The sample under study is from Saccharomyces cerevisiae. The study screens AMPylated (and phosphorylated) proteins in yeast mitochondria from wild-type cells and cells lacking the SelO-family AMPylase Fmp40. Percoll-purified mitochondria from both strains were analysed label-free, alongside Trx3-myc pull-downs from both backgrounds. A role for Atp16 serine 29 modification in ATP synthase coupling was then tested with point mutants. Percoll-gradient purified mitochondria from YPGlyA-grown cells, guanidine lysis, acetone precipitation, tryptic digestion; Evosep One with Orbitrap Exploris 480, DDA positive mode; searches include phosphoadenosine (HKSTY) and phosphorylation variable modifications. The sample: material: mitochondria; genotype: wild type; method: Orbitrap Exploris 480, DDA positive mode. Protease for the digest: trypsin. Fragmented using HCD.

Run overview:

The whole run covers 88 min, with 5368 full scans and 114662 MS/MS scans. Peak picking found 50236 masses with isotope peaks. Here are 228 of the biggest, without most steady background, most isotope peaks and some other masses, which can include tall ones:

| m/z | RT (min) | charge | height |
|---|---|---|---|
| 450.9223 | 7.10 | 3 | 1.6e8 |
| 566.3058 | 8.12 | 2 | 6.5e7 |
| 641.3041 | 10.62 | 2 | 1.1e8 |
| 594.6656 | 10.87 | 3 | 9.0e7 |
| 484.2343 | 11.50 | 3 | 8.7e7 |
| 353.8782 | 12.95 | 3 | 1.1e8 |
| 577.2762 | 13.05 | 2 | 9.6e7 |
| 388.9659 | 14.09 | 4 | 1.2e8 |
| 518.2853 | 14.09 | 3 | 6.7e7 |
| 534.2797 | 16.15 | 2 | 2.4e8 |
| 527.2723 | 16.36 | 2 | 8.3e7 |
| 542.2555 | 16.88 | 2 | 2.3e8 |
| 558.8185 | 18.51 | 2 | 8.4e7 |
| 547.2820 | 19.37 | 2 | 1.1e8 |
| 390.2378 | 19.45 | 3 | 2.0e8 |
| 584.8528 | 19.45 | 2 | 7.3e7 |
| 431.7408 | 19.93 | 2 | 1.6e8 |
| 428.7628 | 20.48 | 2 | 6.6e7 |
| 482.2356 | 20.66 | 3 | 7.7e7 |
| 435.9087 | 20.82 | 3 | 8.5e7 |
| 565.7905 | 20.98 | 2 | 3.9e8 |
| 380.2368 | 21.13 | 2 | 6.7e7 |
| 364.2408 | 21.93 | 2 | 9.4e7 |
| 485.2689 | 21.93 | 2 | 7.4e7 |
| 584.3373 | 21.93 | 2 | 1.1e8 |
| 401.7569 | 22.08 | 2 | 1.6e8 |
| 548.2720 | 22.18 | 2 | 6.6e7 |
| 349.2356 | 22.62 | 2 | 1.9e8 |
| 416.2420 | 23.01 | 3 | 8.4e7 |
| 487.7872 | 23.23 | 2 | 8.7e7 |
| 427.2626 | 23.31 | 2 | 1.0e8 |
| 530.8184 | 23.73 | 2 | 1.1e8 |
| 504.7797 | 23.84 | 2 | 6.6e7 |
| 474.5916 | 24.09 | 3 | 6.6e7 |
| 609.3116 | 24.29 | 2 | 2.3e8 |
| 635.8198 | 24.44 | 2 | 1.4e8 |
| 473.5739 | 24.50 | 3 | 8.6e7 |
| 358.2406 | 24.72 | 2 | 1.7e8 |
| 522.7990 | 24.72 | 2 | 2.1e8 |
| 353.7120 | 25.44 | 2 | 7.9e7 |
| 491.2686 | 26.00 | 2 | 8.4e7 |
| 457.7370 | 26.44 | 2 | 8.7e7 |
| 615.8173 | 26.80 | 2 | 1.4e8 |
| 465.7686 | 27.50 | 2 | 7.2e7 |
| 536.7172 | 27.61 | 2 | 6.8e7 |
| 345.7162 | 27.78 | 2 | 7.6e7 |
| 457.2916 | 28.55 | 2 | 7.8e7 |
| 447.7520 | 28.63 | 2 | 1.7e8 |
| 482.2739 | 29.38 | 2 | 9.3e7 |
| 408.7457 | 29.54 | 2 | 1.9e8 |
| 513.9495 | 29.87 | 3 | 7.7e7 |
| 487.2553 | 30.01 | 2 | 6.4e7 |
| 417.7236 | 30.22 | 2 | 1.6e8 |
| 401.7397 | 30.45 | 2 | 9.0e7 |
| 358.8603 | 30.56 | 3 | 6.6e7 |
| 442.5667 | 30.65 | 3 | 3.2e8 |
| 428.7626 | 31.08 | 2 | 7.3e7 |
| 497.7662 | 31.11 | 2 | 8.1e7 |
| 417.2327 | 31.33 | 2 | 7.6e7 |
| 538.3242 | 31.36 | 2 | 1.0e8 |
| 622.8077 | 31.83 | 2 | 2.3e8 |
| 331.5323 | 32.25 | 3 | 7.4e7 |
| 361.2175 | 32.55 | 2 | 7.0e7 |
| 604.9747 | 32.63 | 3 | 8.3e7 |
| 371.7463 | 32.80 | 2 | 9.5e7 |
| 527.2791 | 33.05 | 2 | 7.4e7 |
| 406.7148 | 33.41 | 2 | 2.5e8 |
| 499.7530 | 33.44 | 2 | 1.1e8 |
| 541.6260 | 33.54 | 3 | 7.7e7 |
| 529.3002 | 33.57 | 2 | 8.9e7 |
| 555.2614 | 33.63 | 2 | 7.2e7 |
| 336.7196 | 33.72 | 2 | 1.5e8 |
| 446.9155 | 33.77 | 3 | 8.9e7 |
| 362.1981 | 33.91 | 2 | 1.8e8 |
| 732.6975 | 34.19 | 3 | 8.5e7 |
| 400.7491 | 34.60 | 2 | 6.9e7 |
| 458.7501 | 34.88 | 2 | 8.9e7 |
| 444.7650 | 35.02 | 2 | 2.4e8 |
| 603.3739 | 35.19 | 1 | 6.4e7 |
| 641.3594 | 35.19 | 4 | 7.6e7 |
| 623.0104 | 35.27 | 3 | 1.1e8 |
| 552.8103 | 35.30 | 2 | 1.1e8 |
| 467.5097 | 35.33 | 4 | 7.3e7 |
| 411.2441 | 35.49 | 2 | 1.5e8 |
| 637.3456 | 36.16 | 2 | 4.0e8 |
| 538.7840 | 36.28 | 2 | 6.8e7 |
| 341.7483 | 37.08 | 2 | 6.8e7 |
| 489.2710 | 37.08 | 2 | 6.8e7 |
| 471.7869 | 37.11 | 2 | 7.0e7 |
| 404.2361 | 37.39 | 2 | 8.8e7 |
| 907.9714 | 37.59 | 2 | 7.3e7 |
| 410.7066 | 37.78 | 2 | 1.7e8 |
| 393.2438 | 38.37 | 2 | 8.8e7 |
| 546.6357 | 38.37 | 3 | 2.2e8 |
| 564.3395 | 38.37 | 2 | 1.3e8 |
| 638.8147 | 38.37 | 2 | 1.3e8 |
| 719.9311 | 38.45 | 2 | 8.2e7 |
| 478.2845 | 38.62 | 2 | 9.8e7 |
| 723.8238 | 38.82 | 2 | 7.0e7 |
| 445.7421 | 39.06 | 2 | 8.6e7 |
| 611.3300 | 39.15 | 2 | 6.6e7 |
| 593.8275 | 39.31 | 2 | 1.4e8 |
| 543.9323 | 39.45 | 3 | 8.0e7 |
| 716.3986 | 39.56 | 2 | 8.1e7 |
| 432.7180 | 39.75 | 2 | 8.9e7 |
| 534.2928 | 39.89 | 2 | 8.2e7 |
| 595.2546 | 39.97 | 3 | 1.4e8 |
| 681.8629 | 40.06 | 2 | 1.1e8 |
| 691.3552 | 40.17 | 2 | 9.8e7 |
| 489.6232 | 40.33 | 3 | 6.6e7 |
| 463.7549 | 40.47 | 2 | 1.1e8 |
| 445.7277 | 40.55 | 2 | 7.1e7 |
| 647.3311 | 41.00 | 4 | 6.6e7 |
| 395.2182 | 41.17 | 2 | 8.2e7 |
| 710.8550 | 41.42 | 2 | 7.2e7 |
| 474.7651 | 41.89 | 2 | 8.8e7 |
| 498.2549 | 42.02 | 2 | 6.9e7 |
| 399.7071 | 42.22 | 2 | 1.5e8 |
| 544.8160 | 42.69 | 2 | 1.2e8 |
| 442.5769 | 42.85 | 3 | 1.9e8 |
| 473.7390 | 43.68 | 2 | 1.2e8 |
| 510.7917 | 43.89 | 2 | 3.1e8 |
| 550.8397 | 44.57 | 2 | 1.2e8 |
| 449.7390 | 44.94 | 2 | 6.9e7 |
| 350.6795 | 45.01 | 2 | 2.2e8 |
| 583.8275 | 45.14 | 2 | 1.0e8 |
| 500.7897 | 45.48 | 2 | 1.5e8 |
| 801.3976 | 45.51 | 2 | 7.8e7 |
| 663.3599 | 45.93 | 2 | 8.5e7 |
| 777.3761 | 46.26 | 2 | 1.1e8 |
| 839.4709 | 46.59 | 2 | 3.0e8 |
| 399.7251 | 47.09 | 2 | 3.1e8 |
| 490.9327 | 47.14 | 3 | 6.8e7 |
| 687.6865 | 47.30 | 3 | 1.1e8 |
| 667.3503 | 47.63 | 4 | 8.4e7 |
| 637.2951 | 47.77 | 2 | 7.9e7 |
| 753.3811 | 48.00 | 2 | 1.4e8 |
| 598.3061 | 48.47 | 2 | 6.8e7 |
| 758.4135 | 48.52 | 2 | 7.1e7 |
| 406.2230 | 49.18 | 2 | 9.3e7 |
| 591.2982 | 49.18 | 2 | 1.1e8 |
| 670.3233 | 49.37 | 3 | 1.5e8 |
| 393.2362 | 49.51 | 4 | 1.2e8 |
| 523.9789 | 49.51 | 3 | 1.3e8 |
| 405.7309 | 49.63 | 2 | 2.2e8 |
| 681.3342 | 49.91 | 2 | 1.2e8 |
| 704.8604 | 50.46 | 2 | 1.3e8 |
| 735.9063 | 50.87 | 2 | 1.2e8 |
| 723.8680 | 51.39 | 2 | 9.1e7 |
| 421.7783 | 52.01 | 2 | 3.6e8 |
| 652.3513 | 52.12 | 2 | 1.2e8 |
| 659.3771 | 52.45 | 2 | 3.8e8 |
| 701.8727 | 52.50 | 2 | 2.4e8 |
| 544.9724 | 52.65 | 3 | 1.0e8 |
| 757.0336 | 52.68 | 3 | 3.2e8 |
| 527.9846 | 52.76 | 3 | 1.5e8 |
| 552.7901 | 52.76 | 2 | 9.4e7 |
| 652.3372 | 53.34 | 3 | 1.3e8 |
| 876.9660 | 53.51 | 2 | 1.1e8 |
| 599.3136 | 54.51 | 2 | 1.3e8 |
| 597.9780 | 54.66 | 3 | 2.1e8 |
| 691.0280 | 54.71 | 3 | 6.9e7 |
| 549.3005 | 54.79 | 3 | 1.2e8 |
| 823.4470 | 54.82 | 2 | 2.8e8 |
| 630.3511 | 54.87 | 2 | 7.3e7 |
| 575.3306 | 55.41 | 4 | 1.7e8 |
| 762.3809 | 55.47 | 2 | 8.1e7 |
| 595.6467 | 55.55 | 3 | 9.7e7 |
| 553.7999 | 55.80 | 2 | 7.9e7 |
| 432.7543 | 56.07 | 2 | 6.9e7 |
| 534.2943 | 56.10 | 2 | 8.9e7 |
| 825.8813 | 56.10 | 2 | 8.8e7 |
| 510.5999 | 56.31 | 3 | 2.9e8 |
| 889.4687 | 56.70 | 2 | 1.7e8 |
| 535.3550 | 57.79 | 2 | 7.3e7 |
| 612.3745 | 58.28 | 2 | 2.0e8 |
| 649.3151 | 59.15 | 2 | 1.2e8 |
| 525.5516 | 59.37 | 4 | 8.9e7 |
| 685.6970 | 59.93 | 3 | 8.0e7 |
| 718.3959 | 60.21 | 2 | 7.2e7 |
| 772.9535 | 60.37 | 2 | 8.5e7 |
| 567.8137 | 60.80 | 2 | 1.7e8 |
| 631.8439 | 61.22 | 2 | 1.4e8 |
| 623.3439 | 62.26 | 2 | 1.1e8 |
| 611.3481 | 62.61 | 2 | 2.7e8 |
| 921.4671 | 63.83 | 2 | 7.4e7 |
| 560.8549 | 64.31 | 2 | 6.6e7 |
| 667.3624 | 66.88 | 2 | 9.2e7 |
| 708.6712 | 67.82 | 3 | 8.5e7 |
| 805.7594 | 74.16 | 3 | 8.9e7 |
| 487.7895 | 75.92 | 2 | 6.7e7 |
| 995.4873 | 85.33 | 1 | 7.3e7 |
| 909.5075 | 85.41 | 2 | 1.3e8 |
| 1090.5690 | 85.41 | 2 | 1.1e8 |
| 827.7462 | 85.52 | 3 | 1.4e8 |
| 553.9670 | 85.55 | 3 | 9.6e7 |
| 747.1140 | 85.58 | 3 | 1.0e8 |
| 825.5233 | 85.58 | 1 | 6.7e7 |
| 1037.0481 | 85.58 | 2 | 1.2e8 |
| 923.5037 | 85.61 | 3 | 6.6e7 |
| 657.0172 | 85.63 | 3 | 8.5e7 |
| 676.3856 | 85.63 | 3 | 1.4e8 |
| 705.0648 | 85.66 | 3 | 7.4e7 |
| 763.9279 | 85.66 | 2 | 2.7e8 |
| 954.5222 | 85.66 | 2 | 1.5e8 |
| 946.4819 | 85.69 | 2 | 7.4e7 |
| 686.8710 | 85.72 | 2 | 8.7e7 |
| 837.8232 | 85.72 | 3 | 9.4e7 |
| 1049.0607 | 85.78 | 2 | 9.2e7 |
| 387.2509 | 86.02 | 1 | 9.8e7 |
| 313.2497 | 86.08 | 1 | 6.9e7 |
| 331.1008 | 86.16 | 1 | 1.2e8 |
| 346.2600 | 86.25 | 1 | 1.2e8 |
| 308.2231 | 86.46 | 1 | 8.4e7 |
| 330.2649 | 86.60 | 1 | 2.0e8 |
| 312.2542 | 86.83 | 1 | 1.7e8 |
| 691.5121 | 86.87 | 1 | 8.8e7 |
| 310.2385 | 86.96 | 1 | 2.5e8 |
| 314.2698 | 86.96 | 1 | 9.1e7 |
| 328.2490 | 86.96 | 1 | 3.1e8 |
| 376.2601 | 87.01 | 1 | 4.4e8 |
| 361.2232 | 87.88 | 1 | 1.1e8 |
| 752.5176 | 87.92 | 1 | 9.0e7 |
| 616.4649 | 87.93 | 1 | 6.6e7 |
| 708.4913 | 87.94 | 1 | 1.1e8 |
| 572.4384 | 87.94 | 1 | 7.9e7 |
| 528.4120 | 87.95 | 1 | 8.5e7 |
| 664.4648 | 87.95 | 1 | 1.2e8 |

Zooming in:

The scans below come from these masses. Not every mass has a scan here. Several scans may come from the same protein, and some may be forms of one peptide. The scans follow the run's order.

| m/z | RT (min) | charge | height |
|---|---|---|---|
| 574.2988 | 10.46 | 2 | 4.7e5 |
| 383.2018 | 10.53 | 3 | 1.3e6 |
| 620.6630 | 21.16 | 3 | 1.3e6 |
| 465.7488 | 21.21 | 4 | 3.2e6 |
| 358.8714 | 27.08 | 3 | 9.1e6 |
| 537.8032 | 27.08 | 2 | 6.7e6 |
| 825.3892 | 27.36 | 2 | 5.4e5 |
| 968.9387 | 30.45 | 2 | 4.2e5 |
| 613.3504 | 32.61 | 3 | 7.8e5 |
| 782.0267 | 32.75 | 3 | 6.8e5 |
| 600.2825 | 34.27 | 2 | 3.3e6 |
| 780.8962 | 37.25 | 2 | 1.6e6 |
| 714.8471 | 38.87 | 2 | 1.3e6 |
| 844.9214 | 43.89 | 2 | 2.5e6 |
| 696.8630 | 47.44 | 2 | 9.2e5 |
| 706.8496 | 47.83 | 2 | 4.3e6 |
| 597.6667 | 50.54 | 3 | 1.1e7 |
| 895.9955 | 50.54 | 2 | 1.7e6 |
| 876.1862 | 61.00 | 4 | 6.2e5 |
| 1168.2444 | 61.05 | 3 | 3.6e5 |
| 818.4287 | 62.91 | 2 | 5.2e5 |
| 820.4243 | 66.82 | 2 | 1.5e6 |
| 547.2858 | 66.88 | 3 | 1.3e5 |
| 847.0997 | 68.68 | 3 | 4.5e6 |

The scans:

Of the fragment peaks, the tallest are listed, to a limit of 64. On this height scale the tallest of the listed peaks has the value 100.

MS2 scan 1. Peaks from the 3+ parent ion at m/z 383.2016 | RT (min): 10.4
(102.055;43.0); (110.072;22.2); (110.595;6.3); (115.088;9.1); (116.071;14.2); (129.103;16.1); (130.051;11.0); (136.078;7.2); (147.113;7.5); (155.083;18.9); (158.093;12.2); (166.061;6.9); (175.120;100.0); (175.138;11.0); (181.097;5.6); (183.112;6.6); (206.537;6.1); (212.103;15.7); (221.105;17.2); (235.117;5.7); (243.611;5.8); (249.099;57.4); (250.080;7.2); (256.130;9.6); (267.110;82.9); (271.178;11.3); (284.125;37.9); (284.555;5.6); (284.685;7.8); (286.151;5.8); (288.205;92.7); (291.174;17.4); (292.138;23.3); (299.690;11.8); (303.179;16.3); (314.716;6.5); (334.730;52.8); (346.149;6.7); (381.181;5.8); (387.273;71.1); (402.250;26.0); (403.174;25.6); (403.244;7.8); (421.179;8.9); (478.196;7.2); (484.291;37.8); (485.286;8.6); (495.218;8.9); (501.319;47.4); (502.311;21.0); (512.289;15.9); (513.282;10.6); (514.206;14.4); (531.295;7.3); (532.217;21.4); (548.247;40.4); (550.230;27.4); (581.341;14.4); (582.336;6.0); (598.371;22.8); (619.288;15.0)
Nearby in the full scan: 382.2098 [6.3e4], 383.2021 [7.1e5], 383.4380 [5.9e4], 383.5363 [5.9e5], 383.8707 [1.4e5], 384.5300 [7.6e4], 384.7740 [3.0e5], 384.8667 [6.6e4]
Top hit: EHPGEPNVIR
Probability: 99%
Also possible: n/a
Source protein: [Pyruvate dehydrogenase [acetyl-transferring]]-phosphatase 1, mitochondrial (PTC5, Q12511)
Explained peaks:
m/z 102.06: a1
m/z 110.07: imm. H
m/z 155.08: int. PG
m/z 158.09: y1-NH3
m/z 175.12: y1
m/z 212.10: int. PN
m/z 249.10: b2-H2O
m/z 267.11: b2
m/z 271.18: y2-NH3
m/z 284.13: int. PGE
m/z 288.21: y2
m/z 291.17: y5-NH3 2+
m/z 299.69: y5 2+
m/z 346.15: b3-H2O
m/z 381.18: int. PGEP
m/z 387.27: y3
m/z 403.17: b4-H2O
m/z 484.29: y4-NH3
m/z 501.32: y4
m/z 532.22: b5-H2O
m/z 550.23: b5
m/z 581.34: y5-NH3
m/z 598.37: y5

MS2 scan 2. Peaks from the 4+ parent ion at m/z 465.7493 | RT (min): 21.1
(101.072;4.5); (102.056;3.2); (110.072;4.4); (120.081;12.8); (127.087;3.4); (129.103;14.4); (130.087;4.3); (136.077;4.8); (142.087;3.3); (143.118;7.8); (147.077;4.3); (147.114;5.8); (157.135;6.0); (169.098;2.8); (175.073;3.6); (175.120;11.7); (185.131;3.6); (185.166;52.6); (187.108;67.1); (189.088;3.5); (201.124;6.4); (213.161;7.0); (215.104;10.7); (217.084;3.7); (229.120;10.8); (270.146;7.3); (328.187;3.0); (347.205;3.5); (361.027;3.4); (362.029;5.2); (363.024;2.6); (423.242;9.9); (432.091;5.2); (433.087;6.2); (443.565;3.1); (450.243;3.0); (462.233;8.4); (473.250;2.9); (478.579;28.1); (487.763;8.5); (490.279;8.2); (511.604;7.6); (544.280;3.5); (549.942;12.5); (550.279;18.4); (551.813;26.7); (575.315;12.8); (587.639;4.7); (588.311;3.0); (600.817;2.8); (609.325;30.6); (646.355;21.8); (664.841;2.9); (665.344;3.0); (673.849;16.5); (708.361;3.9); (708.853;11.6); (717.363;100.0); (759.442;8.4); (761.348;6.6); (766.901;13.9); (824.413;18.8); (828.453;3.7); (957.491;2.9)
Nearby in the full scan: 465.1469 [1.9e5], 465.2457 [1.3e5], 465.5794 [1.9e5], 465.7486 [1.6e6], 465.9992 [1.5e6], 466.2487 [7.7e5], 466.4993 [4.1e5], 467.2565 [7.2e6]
Top hit: VIDVSEDKEAQRPAFR
Probability: 99%
Also possible: n/a
Source protein: [Pyruvate dehydrogenase [acetyl-transferring]]-phosphatase 1, mitochondrial (PTC5, Q12511)
Explained peaks:
m/z 101.07: imm. Q
m/z 102.06: imm. E
m/z 120.08: imm. F
m/z 169.10: int. PA
m/z 175.12: y1
m/z 185.17: a2
m/z 187.11: int. VS
m/z 189.09: int. SE-CO
m/z 201.12: int. ID-CO
m/z 213.16: b2
m/z 215.10: int. DV
m/z 217.08: int. SE
m/z 229.12: int. ID
m/z 328.19: b3
m/z 423.24: y7 2+
m/z 473.25: y4-NH3
m/z 478.58: y12 3+
m/z 487.76: y8 2+
m/z 490.28: y4
m/z 511.60: y13 3+
m/z 549.94: y14 3+
m/z 550.28: y14 3+ isotope
m/z 551.81: y9 2+
m/z 587.64: y15 3+
m/z 600.82: y10-NH3 2+
m/z 609.33: y10 2+
m/z 664.84: y11-H2O 2+
m/z 665.34: y11-H2O 2+ isotope
m/z 673.85: y11 2+
m/z 708.36: y12-H2O 2+
m/z 708.85: y12-NH3 2+
m/z 717.36: y12 2+
m/z 766.90: y13 2+
m/z 824.41: y14 2+
m/z 828.45: y7-NH3
m/z 957.49: y8-NH3

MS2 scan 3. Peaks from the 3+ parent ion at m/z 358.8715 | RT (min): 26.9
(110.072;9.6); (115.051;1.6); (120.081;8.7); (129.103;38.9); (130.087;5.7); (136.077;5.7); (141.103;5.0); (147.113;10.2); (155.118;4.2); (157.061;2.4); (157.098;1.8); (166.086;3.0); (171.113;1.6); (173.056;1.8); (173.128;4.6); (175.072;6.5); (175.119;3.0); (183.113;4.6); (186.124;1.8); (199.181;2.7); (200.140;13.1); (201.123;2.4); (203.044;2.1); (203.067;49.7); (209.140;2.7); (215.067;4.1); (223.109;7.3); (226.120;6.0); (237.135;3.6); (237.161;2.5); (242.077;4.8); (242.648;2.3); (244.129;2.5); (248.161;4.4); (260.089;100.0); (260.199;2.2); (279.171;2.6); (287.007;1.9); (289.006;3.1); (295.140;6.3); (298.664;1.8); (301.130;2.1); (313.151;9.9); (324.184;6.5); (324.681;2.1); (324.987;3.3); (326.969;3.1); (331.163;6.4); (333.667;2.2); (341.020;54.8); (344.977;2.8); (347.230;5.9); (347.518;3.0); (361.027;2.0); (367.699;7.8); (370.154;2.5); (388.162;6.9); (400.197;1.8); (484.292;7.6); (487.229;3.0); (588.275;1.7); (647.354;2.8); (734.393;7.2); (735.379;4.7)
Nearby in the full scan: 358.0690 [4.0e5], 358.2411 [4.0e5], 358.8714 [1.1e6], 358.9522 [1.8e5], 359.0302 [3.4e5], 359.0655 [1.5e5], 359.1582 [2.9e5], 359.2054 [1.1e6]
Top hit: NLLSYHVTK
Probability: 99%
Also possible: n/a
Source protein: Large ribosomal subunit protein mL44 (MRPL3, P36516)
Explained peaks:
m/z 110.07: imm. H
m/z 129.10: y1-H2O
m/z 130.09: y1-NH3
m/z 136.08: imm. Y
m/z 147.11: y1
m/z 200.14: a2
m/z 242.65: y4 2+
m/z 248.16: y2
m/z 324.18: y5 2+
m/z 347.23: y3
m/z 367.70: y6 2+
m/z 484.29: y4
m/z 647.35: y5
m/z 734.39: y6

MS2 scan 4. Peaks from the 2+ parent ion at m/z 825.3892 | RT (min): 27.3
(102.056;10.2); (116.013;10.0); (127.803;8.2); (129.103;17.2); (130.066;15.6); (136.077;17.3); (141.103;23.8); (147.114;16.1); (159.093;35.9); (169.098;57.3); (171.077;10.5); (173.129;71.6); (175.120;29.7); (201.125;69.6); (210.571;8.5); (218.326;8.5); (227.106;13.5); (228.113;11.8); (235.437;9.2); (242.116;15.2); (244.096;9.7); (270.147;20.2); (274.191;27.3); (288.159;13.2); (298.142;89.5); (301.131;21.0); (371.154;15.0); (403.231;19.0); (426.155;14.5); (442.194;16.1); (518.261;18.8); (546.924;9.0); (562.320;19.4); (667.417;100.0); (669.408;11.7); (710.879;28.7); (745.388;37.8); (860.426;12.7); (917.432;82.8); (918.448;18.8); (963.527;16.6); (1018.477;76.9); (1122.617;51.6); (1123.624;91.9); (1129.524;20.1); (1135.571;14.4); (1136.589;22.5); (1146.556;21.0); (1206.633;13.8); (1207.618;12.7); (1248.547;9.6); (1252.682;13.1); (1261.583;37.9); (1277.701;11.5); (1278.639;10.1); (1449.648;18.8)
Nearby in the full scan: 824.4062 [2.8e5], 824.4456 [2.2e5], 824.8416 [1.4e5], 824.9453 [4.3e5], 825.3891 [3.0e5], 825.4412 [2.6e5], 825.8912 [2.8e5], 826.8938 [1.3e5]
Top hit: SLSTDQTGDNLDEVR
Probability: 99%
Also possible: n/a
Source protein: [Pyruvate dehydrogenase [acetyl-transferring]]-phosphatase 1, mitochondrial (PTC5, Q12511)
Explained peaks:
m/z 102.06: imm. E
m/z 173.13: a2
m/z 175.12: y1
m/z 201.13: b2
m/z 270.15: b3-H2O
m/z 274.19: y2
m/z 288.16: b3
m/z 403.23: y3
m/z 518.26: y4
m/z 745.39: y6
m/z 860.43: y7
m/z 917.43: y8
m/z 1018.48: y9
m/z 1129.52: y10-NH3
m/z 1146.56: y10
m/z 1261.58: y11
m/z 1449.65: y13

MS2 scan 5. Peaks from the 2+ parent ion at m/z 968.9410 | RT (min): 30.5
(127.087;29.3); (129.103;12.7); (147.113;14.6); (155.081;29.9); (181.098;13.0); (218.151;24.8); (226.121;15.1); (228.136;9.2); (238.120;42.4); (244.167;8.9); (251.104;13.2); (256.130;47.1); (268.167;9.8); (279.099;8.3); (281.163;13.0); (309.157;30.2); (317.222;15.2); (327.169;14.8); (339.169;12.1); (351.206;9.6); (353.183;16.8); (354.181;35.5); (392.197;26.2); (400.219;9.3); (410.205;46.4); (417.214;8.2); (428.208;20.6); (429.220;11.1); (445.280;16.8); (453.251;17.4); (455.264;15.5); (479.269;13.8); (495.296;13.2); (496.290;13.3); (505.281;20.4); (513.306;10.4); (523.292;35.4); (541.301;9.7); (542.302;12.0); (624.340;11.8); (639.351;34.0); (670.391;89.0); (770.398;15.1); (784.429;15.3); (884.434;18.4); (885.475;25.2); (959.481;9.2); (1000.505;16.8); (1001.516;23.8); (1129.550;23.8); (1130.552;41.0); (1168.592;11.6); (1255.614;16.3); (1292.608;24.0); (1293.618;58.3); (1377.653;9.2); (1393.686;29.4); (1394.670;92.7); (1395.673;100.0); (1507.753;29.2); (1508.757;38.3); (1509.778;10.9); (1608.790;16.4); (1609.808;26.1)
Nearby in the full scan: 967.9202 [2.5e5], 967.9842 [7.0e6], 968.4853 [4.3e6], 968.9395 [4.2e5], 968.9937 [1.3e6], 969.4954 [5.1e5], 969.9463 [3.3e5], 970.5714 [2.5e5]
Top hit: DYSTNTSGNINMPSPNPK
Probability: 90%
Also possible: n/a
Source protein: [Pyruvate dehydrogenase [acetyl-transferring]]-phosphatase 1, mitochondrial (PTC5, Q12511)
Explained peaks:
m/z 129.10: y1-H2O
m/z 147.11: y1
m/z 244.17: y2
m/z 251.10: a2
m/z 279.10: b2
m/z 455.26: y4
m/z 542.30: y5
m/z 639.35: y6
m/z 770.40: y7
m/z 884.43: y8
m/z 1168.59: y11
m/z 1255.61: y12
Looks chimeric with: GPTATITYEDTNPQQVAK (2+, m/z 967.48): b2 155.08, y2 218.15, b3 256.13, y3 317.22, b4 327.17, y4 445.28, b6 541.30, y6 670.39, y9 1000.51, y10 1129.55

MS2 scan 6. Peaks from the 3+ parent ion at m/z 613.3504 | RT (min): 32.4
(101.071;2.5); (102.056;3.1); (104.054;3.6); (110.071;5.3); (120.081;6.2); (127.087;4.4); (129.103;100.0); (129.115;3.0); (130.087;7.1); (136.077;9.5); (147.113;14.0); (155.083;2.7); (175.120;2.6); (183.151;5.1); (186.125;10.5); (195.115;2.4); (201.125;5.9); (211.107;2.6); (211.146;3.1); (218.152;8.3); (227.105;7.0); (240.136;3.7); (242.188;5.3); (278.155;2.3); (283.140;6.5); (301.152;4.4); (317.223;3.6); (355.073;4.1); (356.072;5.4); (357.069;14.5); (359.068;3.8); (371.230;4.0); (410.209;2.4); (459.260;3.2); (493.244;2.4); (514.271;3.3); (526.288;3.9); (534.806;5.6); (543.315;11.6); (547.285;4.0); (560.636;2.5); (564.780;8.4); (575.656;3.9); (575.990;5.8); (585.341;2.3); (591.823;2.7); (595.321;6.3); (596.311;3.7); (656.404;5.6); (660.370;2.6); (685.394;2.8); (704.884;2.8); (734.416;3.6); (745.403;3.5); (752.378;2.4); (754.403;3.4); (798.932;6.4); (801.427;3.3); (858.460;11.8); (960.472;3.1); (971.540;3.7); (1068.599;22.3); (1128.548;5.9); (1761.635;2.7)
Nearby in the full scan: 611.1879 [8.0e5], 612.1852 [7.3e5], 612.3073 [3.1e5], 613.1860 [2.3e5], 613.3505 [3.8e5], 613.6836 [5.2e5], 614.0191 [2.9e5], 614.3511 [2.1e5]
Top hit: IKEVDGKPLSDLPEVAK
Probability: 99%
Also possible: n/a
Source protein: [Pyruvate dehydrogenase [acetyl-transferring]]-phosphatase 1, mitochondrial (PTC5, Q12511)
Explained peaks:
m/z 102.06: imm. E
m/z 129.10: y1-H2O
m/z 130.09: y1-NH3
m/z 147.11: y1
m/z 201.13: y2-NH3
m/z 218.15: y2
m/z 242.19: b2
m/z 301.15: int. DGK
m/z 317.22: y3
m/z 371.23: b3
m/z 526.29: y5-NH3
m/z 534.81: y10 2+
m/z 543.32: y5
m/z 575.66: y16 3+
m/z 575.99: y16 3+ isotope
m/z 591.82: b11 2+
m/z 656.40: y6
m/z 734.42: y14 2+
m/z 754.40: y7-NH3
m/z 798.93: y15 2+
m/z 858.46: y8
m/z 971.54: y9
m/z 1068.60: y10

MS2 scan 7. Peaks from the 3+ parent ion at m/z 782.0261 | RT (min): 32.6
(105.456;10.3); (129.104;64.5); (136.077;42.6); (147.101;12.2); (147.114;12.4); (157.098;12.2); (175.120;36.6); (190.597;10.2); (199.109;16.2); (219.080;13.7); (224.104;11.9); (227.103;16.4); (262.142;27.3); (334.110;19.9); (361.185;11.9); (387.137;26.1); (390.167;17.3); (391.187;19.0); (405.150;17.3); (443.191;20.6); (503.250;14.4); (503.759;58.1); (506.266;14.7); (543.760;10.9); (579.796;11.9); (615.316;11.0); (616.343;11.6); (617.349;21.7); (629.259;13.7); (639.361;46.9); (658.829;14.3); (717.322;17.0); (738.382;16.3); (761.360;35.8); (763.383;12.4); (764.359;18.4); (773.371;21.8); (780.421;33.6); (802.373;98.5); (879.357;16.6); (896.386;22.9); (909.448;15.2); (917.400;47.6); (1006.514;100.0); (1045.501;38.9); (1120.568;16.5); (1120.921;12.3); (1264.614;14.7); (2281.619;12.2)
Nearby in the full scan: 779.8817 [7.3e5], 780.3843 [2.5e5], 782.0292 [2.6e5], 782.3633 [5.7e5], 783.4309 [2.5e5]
Top hit: YKDNNSSSPSGSNPEYLIEDK
Probability: 99%
Also possible: n/a
Source protein: [Pyruvate dehydrogenase [acetyl-transferring]]-phosphatase 1, mitochondrial (PTC5, Q12511)
Explained peaks:
m/z 129.10: y1-H2O
m/z 136.08: imm. Y
m/z 147.11: y1
m/z 262.14: y2
m/z 390.17: b3-NH3
m/z 391.19: y3
m/z 443.19: int. PSGSN
m/z 503.25: int. PEYL
m/z 503.76: y8 2+
m/z 616.34: int. PEYLI
m/z 617.35: y5
m/z 763.38: y6-NH3
m/z 780.42: y6
m/z 879.36: b8-NH3
m/z 896.39: b8
m/z 909.45: y7
m/z 1006.51: y8
m/z 1120.57: y9
m/z 1264.61: y11

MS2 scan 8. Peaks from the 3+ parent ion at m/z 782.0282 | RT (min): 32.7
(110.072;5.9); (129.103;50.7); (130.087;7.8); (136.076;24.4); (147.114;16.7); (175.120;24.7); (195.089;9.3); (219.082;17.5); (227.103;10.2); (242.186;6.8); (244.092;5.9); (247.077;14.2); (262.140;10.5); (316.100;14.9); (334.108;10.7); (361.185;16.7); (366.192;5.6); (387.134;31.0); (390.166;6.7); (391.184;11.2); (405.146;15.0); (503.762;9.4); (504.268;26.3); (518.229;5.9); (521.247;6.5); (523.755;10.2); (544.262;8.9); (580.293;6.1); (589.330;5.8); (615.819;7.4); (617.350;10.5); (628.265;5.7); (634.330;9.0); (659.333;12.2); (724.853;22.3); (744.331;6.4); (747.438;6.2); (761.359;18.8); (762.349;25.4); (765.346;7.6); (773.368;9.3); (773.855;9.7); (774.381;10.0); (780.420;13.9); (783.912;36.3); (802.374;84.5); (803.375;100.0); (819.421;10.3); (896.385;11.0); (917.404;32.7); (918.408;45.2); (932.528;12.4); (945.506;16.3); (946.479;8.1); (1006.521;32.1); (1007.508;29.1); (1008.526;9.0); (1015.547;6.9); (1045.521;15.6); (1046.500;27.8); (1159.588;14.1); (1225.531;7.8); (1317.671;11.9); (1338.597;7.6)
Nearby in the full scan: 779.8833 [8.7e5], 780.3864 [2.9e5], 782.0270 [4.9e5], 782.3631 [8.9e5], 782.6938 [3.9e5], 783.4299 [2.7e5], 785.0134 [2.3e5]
Same precursor as scan 7 and at about the same time. Recurring here: that scan's b8, y1, y2, y3, y5, y6, y8 and y8 2+.
Top hit: YKDNNSSSPSGSNPEYLIEDK
Probability: 90%
Also possible: n/a
Source protein: [Pyruvate dehydrogenase [acetyl-transferring]]-phosphatase 1, mitochondrial (PTC5, Q12511)
Explained peaks:
m/z 129.10: y1-H2O
m/z 130.09: y1-NH3
m/z 136.08: imm. Y
m/z 147.11: y1
m/z 262.14: y2
m/z 390.17: b3-NH3
m/z 391.18: y3
m/z 503.76: y8 2+
m/z 504.27: y4
m/z 521.25: b4
m/z 617.35: y5
m/z 724.85: y13 2+
m/z 780.42: y6
m/z 803.38: y15-NH3 2+
m/z 896.39: b8
m/z 1006.52: y8

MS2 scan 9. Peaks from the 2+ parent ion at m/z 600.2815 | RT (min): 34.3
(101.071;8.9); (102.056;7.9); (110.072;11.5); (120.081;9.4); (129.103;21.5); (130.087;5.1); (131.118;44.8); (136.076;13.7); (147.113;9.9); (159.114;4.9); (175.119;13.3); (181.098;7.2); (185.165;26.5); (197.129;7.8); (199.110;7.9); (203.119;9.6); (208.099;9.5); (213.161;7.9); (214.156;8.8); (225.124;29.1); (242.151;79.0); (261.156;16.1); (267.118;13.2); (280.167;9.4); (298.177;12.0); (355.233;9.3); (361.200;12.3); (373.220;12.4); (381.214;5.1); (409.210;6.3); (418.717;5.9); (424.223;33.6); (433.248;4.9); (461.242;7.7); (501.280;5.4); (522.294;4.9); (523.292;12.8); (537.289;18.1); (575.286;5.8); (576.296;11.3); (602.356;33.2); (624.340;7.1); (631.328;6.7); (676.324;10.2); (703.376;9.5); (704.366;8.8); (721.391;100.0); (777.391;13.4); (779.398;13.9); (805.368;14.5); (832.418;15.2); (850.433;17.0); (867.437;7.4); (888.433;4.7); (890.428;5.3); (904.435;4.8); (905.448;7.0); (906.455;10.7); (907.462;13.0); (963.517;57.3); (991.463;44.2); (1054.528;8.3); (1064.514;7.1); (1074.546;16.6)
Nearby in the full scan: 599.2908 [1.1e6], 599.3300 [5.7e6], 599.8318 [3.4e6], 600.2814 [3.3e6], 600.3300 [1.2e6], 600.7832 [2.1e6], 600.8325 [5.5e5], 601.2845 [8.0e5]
Top hit: M[+15.9949]FQFEQPTR
Probability: 90%
Also possible: n/a
Source protein: Large ribosomal subunit protein mL44 (MRPL3, P36516)
Explained peaks:
m/z 101.07: imm. Q
m/z 102.06: imm. E
m/z 120.08: imm. F
m/z 175.12: y1
m/z 267.12: a2
m/z 373.22: y3
m/z 501.28: y4
m/z 777.39: y6
m/z 905.45: y7

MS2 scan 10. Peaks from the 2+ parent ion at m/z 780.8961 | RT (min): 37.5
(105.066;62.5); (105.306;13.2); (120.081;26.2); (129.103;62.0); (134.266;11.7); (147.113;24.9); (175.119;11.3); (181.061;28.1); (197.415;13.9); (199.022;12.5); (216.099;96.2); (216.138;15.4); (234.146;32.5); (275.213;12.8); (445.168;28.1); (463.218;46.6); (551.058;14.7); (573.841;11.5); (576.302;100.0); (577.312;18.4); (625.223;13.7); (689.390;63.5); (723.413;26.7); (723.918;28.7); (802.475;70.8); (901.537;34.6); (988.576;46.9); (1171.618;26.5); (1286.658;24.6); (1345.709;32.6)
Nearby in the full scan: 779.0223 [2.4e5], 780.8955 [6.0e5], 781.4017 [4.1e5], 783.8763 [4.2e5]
Top hit: SQNDQSVLILNDSK
Probability: 90%
Also possible: n/a
Source protein: [Pyruvate dehydrogenase [acetyl-transferring]]-phosphatase 1, mitochondrial (PTC5, Q12511)
Explained peaks:
m/z 129.10: y1-H2O
m/z 147.11: y1
m/z 216.10: b2
m/z 216.14: y2-H2O
m/z 234.15: y2
m/z 445.17: b4
m/z 463.22: y4
m/z 576.30: y5
m/z 689.39: y6
m/z 802.48: y7
m/z 901.54: y8
m/z 988.58: y9
m/z 1345.71: y12

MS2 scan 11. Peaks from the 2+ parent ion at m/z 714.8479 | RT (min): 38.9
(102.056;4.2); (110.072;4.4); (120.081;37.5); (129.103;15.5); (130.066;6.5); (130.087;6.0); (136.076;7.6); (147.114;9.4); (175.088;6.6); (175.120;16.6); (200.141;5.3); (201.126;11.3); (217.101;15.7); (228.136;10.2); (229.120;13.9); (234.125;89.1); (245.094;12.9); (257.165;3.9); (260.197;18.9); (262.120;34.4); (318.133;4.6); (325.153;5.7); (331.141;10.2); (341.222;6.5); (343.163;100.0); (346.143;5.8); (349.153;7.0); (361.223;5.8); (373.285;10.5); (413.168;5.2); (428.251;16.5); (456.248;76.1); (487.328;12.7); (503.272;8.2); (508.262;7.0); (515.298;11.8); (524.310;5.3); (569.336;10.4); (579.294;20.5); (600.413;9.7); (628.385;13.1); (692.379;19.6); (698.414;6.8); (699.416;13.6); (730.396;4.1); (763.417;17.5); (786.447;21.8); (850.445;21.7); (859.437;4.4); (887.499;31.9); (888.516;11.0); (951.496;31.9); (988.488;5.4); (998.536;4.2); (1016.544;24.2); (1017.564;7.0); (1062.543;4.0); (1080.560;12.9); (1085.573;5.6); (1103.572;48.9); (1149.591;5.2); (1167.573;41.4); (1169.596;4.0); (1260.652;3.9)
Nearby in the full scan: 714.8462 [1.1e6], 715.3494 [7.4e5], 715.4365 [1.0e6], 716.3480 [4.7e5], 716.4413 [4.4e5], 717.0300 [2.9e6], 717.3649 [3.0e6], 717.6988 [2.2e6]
Top hit: NFSETSALAM[+15.9949]SVR
Probability: 99%
Also possible: n/a
Source protein: Large ribosomal subunit protein mL44 (MRPL3, P36516)
Explained peaks:
m/z 102.06: imm. E
m/z 120.08: imm. F
m/z 175.12: y1
m/z 234.13: a2
m/z 245.09: b2-NH3
m/z 257.17: y2-NH3
m/z 262.12: b2
m/z 318.13: int. SET
m/z 331.14: b3-H2O
m/z 349.15: b3
m/z 361.22: y3
m/z 508.26: y4
m/z 515.30: y5-CH4SO
m/z 579.29: y5
m/z 628.39: y6-CH4SO
m/z 692.38: y6
m/z 699.42: y7-CH4SO
m/z 763.42: y7
m/z 786.45: y8-CH4SO
m/z 850.45: y8
m/z 887.50: y9-CH4SO
m/z 951.50: y9
m/z 1016.54: y10-CH4SO
m/z 1103.57: y11-CH4SO
m/z 1167.57: y11

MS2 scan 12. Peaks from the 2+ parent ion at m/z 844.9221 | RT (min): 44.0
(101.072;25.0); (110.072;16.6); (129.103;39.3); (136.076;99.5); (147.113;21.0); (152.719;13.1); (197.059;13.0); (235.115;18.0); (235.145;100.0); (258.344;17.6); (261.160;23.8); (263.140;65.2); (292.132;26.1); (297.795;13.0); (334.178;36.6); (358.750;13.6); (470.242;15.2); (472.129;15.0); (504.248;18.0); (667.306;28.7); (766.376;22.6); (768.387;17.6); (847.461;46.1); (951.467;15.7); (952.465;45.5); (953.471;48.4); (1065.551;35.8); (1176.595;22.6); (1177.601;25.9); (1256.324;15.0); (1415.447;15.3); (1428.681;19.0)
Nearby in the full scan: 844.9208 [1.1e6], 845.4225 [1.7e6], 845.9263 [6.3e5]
Top hit: YVAYQLGQVYDQNK
Probability: 99%
Also possible: n/a
Source protein: [Pyruvate dehydrogenase [acetyl-transferring]]-phosphatase 1, mitochondrial (PTC5, Q12511)
Explained peaks:
m/z 101.07: imm. Q
m/z 129.10: y1-H2O
m/z 136.08: imm. Y
m/z 147.11: y1
m/z 235.15: a2
m/z 261.16: y2
m/z 263.14: b2
m/z 292.13: int. YQ
m/z 334.18: b3
m/z 504.25: y4
m/z 667.31: y5
m/z 766.38: y6
m/z 951.47: y8
m/z 1428.68: b12

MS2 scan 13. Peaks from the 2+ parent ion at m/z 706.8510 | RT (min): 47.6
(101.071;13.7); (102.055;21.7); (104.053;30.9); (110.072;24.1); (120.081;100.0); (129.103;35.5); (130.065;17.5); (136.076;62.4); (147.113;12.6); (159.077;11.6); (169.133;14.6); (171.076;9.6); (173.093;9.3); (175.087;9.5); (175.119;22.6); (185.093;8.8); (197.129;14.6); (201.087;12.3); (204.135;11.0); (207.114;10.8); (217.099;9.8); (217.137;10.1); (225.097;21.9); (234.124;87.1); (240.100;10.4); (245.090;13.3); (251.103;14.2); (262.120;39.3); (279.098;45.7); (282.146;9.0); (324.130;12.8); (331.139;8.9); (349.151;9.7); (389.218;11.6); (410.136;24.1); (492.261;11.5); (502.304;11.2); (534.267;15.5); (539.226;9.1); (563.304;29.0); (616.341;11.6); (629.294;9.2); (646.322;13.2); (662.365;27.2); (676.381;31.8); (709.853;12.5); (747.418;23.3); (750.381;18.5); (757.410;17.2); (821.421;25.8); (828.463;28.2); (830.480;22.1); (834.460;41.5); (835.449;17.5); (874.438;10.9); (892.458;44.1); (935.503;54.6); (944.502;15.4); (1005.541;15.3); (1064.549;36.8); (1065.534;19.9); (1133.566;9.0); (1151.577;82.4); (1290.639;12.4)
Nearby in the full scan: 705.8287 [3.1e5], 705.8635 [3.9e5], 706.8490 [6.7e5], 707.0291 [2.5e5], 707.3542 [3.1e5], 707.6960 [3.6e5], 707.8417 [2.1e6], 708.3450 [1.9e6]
Compared with scan 11, the neutral mass is about 15.99 Da lighter. Recurring here: scan 11's b2, b3 and y1. Shifted by that mass: scan 11's y4 to 492.26, y5 to 563.30, y6 to 676.38, y7 to 747.42, y8 to 834.46.
Top hit: NFSETSALAMSVR
Probability: 99%
Also possible: n/a
Source protein: Large ribosomal subunit protein mL44 (MRPL3, P36516)
Explained peaks:
m/z 102.06: imm. E
m/z 104.05: imm. M
m/z 120.08: imm. F
m/z 159.08: int. SA
m/z 175.12: y1
m/z 234.12: a2
m/z 245.09: b2-NH3
m/z 262.12: b2
m/z 331.14: b3-H2O
m/z 349.15: b3
m/z 492.26: y4
m/z 563.30: y5
m/z 676.38: y6
m/z 747.42: y7
m/z 834.46: y8
m/z 935.50: y9
m/z 1064.55: y10
m/z 1133.57: y11-H2O
m/z 1151.58: y11
Looks chimeric with: YDMLAATM[+15.9949]LGQGK (2+, m/z 707.84): y1 147.11, y2 204.14, b2 279.10, y4 389.22, y5 502.30, y7 750.38, y8 821.42, y9 892.46, y10 1005.54

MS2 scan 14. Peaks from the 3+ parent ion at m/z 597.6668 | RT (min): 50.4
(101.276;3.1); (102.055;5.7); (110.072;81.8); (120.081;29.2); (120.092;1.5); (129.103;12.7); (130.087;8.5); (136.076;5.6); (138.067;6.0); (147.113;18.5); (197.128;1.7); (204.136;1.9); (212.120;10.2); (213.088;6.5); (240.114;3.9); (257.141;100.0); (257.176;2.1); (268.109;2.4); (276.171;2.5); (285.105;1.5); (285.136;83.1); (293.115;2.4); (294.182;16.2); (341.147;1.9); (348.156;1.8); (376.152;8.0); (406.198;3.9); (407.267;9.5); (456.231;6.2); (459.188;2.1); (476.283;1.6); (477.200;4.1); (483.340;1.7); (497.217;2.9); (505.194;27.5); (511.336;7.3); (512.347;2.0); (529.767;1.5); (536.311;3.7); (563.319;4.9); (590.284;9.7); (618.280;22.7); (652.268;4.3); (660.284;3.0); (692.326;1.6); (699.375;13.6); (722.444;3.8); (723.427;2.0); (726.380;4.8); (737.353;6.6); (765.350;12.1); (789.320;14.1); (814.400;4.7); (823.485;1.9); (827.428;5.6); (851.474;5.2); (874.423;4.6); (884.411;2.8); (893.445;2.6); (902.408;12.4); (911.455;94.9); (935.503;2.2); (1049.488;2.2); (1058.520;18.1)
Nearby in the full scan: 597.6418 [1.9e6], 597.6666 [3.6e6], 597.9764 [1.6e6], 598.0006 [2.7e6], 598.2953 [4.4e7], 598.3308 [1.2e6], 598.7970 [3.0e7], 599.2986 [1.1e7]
Top hit: RLQLPNELTYSTLSR
Probability: 90%
Also possible: n/a
Source protein: Large ribosomal subunit protein mL44 (MRPL3, P36516)
Explained peaks:
m/z 102.06: imm. E
m/z 136.08: imm. Y
m/z 476.28: y4
m/z 483.34: a4
m/z 511.34: b4
m/z 563.32: y5
m/z 726.38: y6
m/z 823.49: a7
m/z 827.43: y7
m/z 851.47: b7

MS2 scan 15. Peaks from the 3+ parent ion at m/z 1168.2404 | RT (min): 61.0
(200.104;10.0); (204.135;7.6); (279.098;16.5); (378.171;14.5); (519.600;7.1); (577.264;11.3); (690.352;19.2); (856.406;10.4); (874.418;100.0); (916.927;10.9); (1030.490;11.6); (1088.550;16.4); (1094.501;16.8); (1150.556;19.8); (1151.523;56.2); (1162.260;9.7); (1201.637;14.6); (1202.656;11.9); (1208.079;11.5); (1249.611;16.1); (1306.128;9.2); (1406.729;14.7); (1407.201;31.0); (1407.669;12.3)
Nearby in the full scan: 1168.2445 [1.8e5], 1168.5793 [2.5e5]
Top hit: YDVAQLPSN[+0.9840]HPIEDDHVEQIITIPIESEDGK
Probability: 80%
Also possible: YDVAQLPSNHPIEDDHVEQ[+0.9840]IITIPIESEDGK 5%
The fragments leave the site open.
Source protein: [Pyruvate dehydrogenase [acetyl-transferring]]-phosphatase 1, mitochondrial (PTC5, Q12511)
Explained peaks under the best match:
m/z 200.10: int. AQ
m/z 204.14: y2
m/z 279.10: b2
m/z 378.17: b3
m/z 577.26: b5
m/z 690.35: b6
m/z 1088.55: y10
m/z 1201.64: y11
m/z 1208.08: b21 2+
m/z 1249.61: b22-H2O 2+
m/z 1306.13: b23-H2O 2+

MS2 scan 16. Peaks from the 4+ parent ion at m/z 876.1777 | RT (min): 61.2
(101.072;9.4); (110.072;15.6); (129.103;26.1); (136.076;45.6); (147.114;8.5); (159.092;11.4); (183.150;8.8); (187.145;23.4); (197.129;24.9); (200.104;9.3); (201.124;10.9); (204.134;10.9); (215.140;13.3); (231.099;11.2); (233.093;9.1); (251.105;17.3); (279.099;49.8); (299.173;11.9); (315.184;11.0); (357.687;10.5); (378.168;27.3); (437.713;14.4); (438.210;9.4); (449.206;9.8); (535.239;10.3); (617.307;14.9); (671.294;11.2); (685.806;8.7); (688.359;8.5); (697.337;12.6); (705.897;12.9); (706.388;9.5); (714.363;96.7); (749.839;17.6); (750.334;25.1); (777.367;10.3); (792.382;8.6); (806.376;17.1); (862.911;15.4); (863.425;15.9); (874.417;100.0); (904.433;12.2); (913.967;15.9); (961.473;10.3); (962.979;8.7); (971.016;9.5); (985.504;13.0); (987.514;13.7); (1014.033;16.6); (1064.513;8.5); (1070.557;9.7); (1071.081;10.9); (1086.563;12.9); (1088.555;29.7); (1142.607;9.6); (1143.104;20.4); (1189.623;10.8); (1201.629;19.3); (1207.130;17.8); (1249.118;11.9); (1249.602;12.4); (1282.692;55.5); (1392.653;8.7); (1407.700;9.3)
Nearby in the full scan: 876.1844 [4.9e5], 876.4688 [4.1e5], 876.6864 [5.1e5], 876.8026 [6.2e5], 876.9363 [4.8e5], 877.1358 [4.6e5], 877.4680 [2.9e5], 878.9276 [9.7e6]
Top hit: YDVAQLPSNHPIEDDHVEQIITIPIESEDGK
Probability: 90%
Also possible: n/a
Source protein: [Pyruvate dehydrogenase [acetyl-transferring]]-phosphatase 1, mitochondrial (PTC5, Q12511)
Explained peaks:
m/z 101.07: imm. Q
m/z 110.07: imm. H
m/z 129.10: y1-H2O
m/z 136.08: imm. Y
m/z 147.11: y1
m/z 204.13: y2
m/z 251.11: a2
m/z 279.10: b2
m/z 299.17: int. VAQ
m/z 378.17: b3
m/z 437.71: y8 2+
m/z 449.21: b4
m/z 535.24: y5
m/z 671.29: int. PIESED
m/z 777.37: y7
m/z 874.42: y8
m/z 987.51: y9
m/z 1088.56: y10
m/z 1201.63: y11
m/z 1249.12: b22-H2O 2+
m/z 1249.60: b22-NH3 2+

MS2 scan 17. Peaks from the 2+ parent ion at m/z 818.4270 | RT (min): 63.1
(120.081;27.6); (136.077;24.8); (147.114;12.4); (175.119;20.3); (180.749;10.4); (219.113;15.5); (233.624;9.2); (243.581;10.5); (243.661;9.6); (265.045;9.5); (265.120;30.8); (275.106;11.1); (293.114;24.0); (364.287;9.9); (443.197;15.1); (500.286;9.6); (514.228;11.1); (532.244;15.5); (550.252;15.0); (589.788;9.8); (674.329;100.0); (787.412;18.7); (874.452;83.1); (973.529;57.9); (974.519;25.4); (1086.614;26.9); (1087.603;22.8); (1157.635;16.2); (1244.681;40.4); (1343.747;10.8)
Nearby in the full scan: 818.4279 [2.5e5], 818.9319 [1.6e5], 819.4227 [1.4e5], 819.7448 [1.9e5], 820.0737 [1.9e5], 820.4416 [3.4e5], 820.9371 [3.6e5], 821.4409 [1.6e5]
Top hit: EYVSALVSIPSPMSR
Probability: 99%
Also possible: n/a
Source protein: [Pyruvate dehydrogenase [acetyl-transferring]]-phosphatase 1, mitochondrial (PTC5, Q12511)
Explained peaks:
m/z 136.08: imm. Y
m/z 175.12: y1
m/z 265.12: a2
m/z 275.11: b2-H2O
m/z 293.11: b2
m/z 532.24: b5-H2O
m/z 550.25: b5
m/z 674.33: y6
m/z 787.41: y7
m/z 874.45: y8
m/z 973.53: y9
m/z 1086.61: y10
m/z 1157.64: y11
m/z 1244.68: y12
m/z 1343.75: y13

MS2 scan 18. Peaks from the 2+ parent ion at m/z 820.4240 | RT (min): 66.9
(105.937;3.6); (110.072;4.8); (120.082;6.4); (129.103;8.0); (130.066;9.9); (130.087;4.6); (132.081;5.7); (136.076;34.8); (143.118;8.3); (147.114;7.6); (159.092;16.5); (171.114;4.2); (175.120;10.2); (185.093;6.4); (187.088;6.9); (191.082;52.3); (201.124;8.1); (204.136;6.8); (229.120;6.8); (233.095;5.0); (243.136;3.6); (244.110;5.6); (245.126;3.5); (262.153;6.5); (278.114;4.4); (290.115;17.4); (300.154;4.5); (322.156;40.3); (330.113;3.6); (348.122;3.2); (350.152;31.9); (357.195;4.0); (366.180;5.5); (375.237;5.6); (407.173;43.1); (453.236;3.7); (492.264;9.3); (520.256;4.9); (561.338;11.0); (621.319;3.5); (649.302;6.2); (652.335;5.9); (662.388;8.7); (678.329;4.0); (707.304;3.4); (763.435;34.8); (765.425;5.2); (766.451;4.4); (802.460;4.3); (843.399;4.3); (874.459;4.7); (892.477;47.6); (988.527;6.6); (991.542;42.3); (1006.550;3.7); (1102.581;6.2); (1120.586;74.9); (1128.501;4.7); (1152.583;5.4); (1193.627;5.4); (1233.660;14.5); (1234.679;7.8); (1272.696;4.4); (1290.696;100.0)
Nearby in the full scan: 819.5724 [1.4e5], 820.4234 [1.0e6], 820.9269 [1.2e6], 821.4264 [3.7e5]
Top hit: YWGIEVETTSVLSR
Probability: 99%
Also possible: n/a
Source protein: Large ribosomal subunit protein mL44 (MRPL3, P36516)
Explained peaks:
m/z 136.08: imm. Y
m/z 143.12: int. GI-CO
m/z 159.09: imm. W
m/z 171.11: int. GI
m/z 175.12: y1
m/z 201.12: int. LS
m/z 229.12: int. EV
m/z 243.14: int. IE
m/z 244.11: int. WG
m/z 245.13: y2-NH3
m/z 262.15: y2
m/z 300.15: int. GIE
m/z 322.16: a2
m/z 350.15: b2
m/z 357.20: int. WGI
m/z 375.24: y3
m/z 407.17: b3
m/z 492.26: a4
m/z 520.26: b4
m/z 561.34: y5
m/z 649.30: b5
m/z 662.39: y6
m/z 763.44: y7
m/z 874.46: y8-H2O
m/z 892.48: y8
m/z 991.54: y9
m/z 1102.58: y10-H2O
m/z 1120.59: y10
m/z 1272.70: y12-H2O
m/z 1290.70: y12

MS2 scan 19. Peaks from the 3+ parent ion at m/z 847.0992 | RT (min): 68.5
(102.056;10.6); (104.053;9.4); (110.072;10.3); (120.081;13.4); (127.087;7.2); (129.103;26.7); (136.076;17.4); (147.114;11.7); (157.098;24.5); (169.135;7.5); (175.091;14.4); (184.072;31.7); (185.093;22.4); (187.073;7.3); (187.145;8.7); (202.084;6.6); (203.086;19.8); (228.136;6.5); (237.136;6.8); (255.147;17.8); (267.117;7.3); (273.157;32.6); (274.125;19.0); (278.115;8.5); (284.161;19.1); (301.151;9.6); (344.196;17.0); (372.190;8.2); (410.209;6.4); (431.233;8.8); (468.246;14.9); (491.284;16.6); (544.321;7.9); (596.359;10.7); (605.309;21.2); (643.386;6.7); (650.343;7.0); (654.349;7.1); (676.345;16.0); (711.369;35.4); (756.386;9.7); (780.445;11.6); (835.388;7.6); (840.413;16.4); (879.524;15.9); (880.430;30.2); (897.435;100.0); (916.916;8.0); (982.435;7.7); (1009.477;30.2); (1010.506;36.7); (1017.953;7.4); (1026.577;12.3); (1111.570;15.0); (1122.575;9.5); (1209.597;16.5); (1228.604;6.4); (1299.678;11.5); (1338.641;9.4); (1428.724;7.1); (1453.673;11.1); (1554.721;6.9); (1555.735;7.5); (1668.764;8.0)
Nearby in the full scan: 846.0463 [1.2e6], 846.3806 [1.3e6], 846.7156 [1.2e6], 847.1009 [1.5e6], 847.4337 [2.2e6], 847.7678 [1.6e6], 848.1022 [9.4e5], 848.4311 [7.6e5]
Top hit: SPVFIVHVFSGEETLGEGYGSSLK
Probability: 99%
Also possible: n/a
Source protein: Large ribosomal subunit protein mL44 (MRPL3, P36516)
Explained peaks:
m/z 102.06: imm. E
m/z 110.07: imm. H
m/z 120.08: imm. F
m/z 129.10: y1-H2O
m/z 136.08: imm. Y
m/z 147.11: y1
m/z 157.10: a2
m/z 185.09: b2
m/z 187.07: int. GE
m/z 237.14: int. VH
m/z 278.12: int. GYG
m/z 284.16: b3
m/z 344.20: int. PVF
m/z 431.23: b4
m/z 491.28: y5
m/z 544.32: b5
m/z 643.39: b6
m/z 650.34: b12 2+
m/z 654.35: y6
m/z 711.37: y7
m/z 756.39: b14-H2O 2+
m/z 780.45: b7
m/z 840.41: y8
m/z 880.43: y17 2+
m/z 897.44: y9
m/z 1026.58: b9
m/z 1111.57: y11
m/z 1299.68: b12
m/z 1428.72: b13

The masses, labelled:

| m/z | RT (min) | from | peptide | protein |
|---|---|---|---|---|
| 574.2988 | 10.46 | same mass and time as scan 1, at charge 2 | EHPGEPNVIR | PTC5 |
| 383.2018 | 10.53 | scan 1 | EHPGEPNVIR | PTC5 |
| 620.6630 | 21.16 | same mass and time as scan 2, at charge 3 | VIDVSEDKEAQRPAFR | PTC5 |
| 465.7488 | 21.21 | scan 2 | VIDVSEDKEAQRPAFR | PTC5 |
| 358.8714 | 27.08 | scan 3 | NLLSYHVTK | MRPL3 |
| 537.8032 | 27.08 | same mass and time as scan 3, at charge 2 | NLLSYHVTK | MRPL3 |
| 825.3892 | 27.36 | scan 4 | SLSTDQTGDNLDEVR | PTC5 |
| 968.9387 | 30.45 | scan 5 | DYSTNTSGNINMPSPNPK | PTC5 |
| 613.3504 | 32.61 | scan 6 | IKEVDGKPLSDLPEVAK | PTC5 |
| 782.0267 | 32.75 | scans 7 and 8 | YKDNNSSSPSGSNPEYLIEDK | PTC5 |
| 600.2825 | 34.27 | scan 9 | M[+15.9949]FQFEQPTR | MRPL3 |
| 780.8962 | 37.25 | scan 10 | SQNDQSVLILNDSK | PTC5 |
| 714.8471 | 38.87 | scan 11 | NFSETSALAM[+15.9949]SVR | MRPL3 |
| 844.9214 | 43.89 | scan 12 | YVAYQLGQVYDQNK | PTC5 |
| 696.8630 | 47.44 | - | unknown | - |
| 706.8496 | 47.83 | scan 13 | NFSETSALAMSVR | MRPL3 |
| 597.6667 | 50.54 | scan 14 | RLQLPNELTYSTLSR | MRPL3 |
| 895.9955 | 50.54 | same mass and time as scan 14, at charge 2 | RLQLPNELTYSTLSR | MRPL3 |
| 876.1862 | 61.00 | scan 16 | YDVAQLPSNHPIEDDHVEQIITIPIESEDGK | PTC5 |
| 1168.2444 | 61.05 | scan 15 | YDVAQLPSN[+0.9840]HPIEDDHVEQIITIPIESEDGK (site uncertain) | PTC5 |
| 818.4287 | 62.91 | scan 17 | EYVSALVSIPSPMSR | PTC5 |
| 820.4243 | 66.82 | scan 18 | YWGIEVETTSVLSR | MRPL3 |
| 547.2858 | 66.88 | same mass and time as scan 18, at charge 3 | YWGIEVETTSVLSR | MRPL3 |
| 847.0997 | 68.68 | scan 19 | SPVFIVHVFSGEETLGEGYGSSLK | MRPL3 |

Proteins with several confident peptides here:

- Scans 1, 2, 4, 5, 6, 7, 8, 10, 12, 15, 16 and 17: 10 peptides of [Pyruvate dehydrogenase [acetyl-transferring]]-phosphatase 1, mitochondrial (PTC5, Q12511). These scans cover residues 91-108, 118-131, 154-184, 215-228, 320-334, 339-348, 369-385, 462-498 and 516-530 of its 572 residues.
- Scans 3, 9, 11, 13, 14, 18 and 19: 6 peptides of Large ribosomal subunit protein mL44 (MRPL3, P36516). These scans cover residues 104-118, 161-169, 202-215, 249-261, 297-305 and 333-356 of its 390 residues.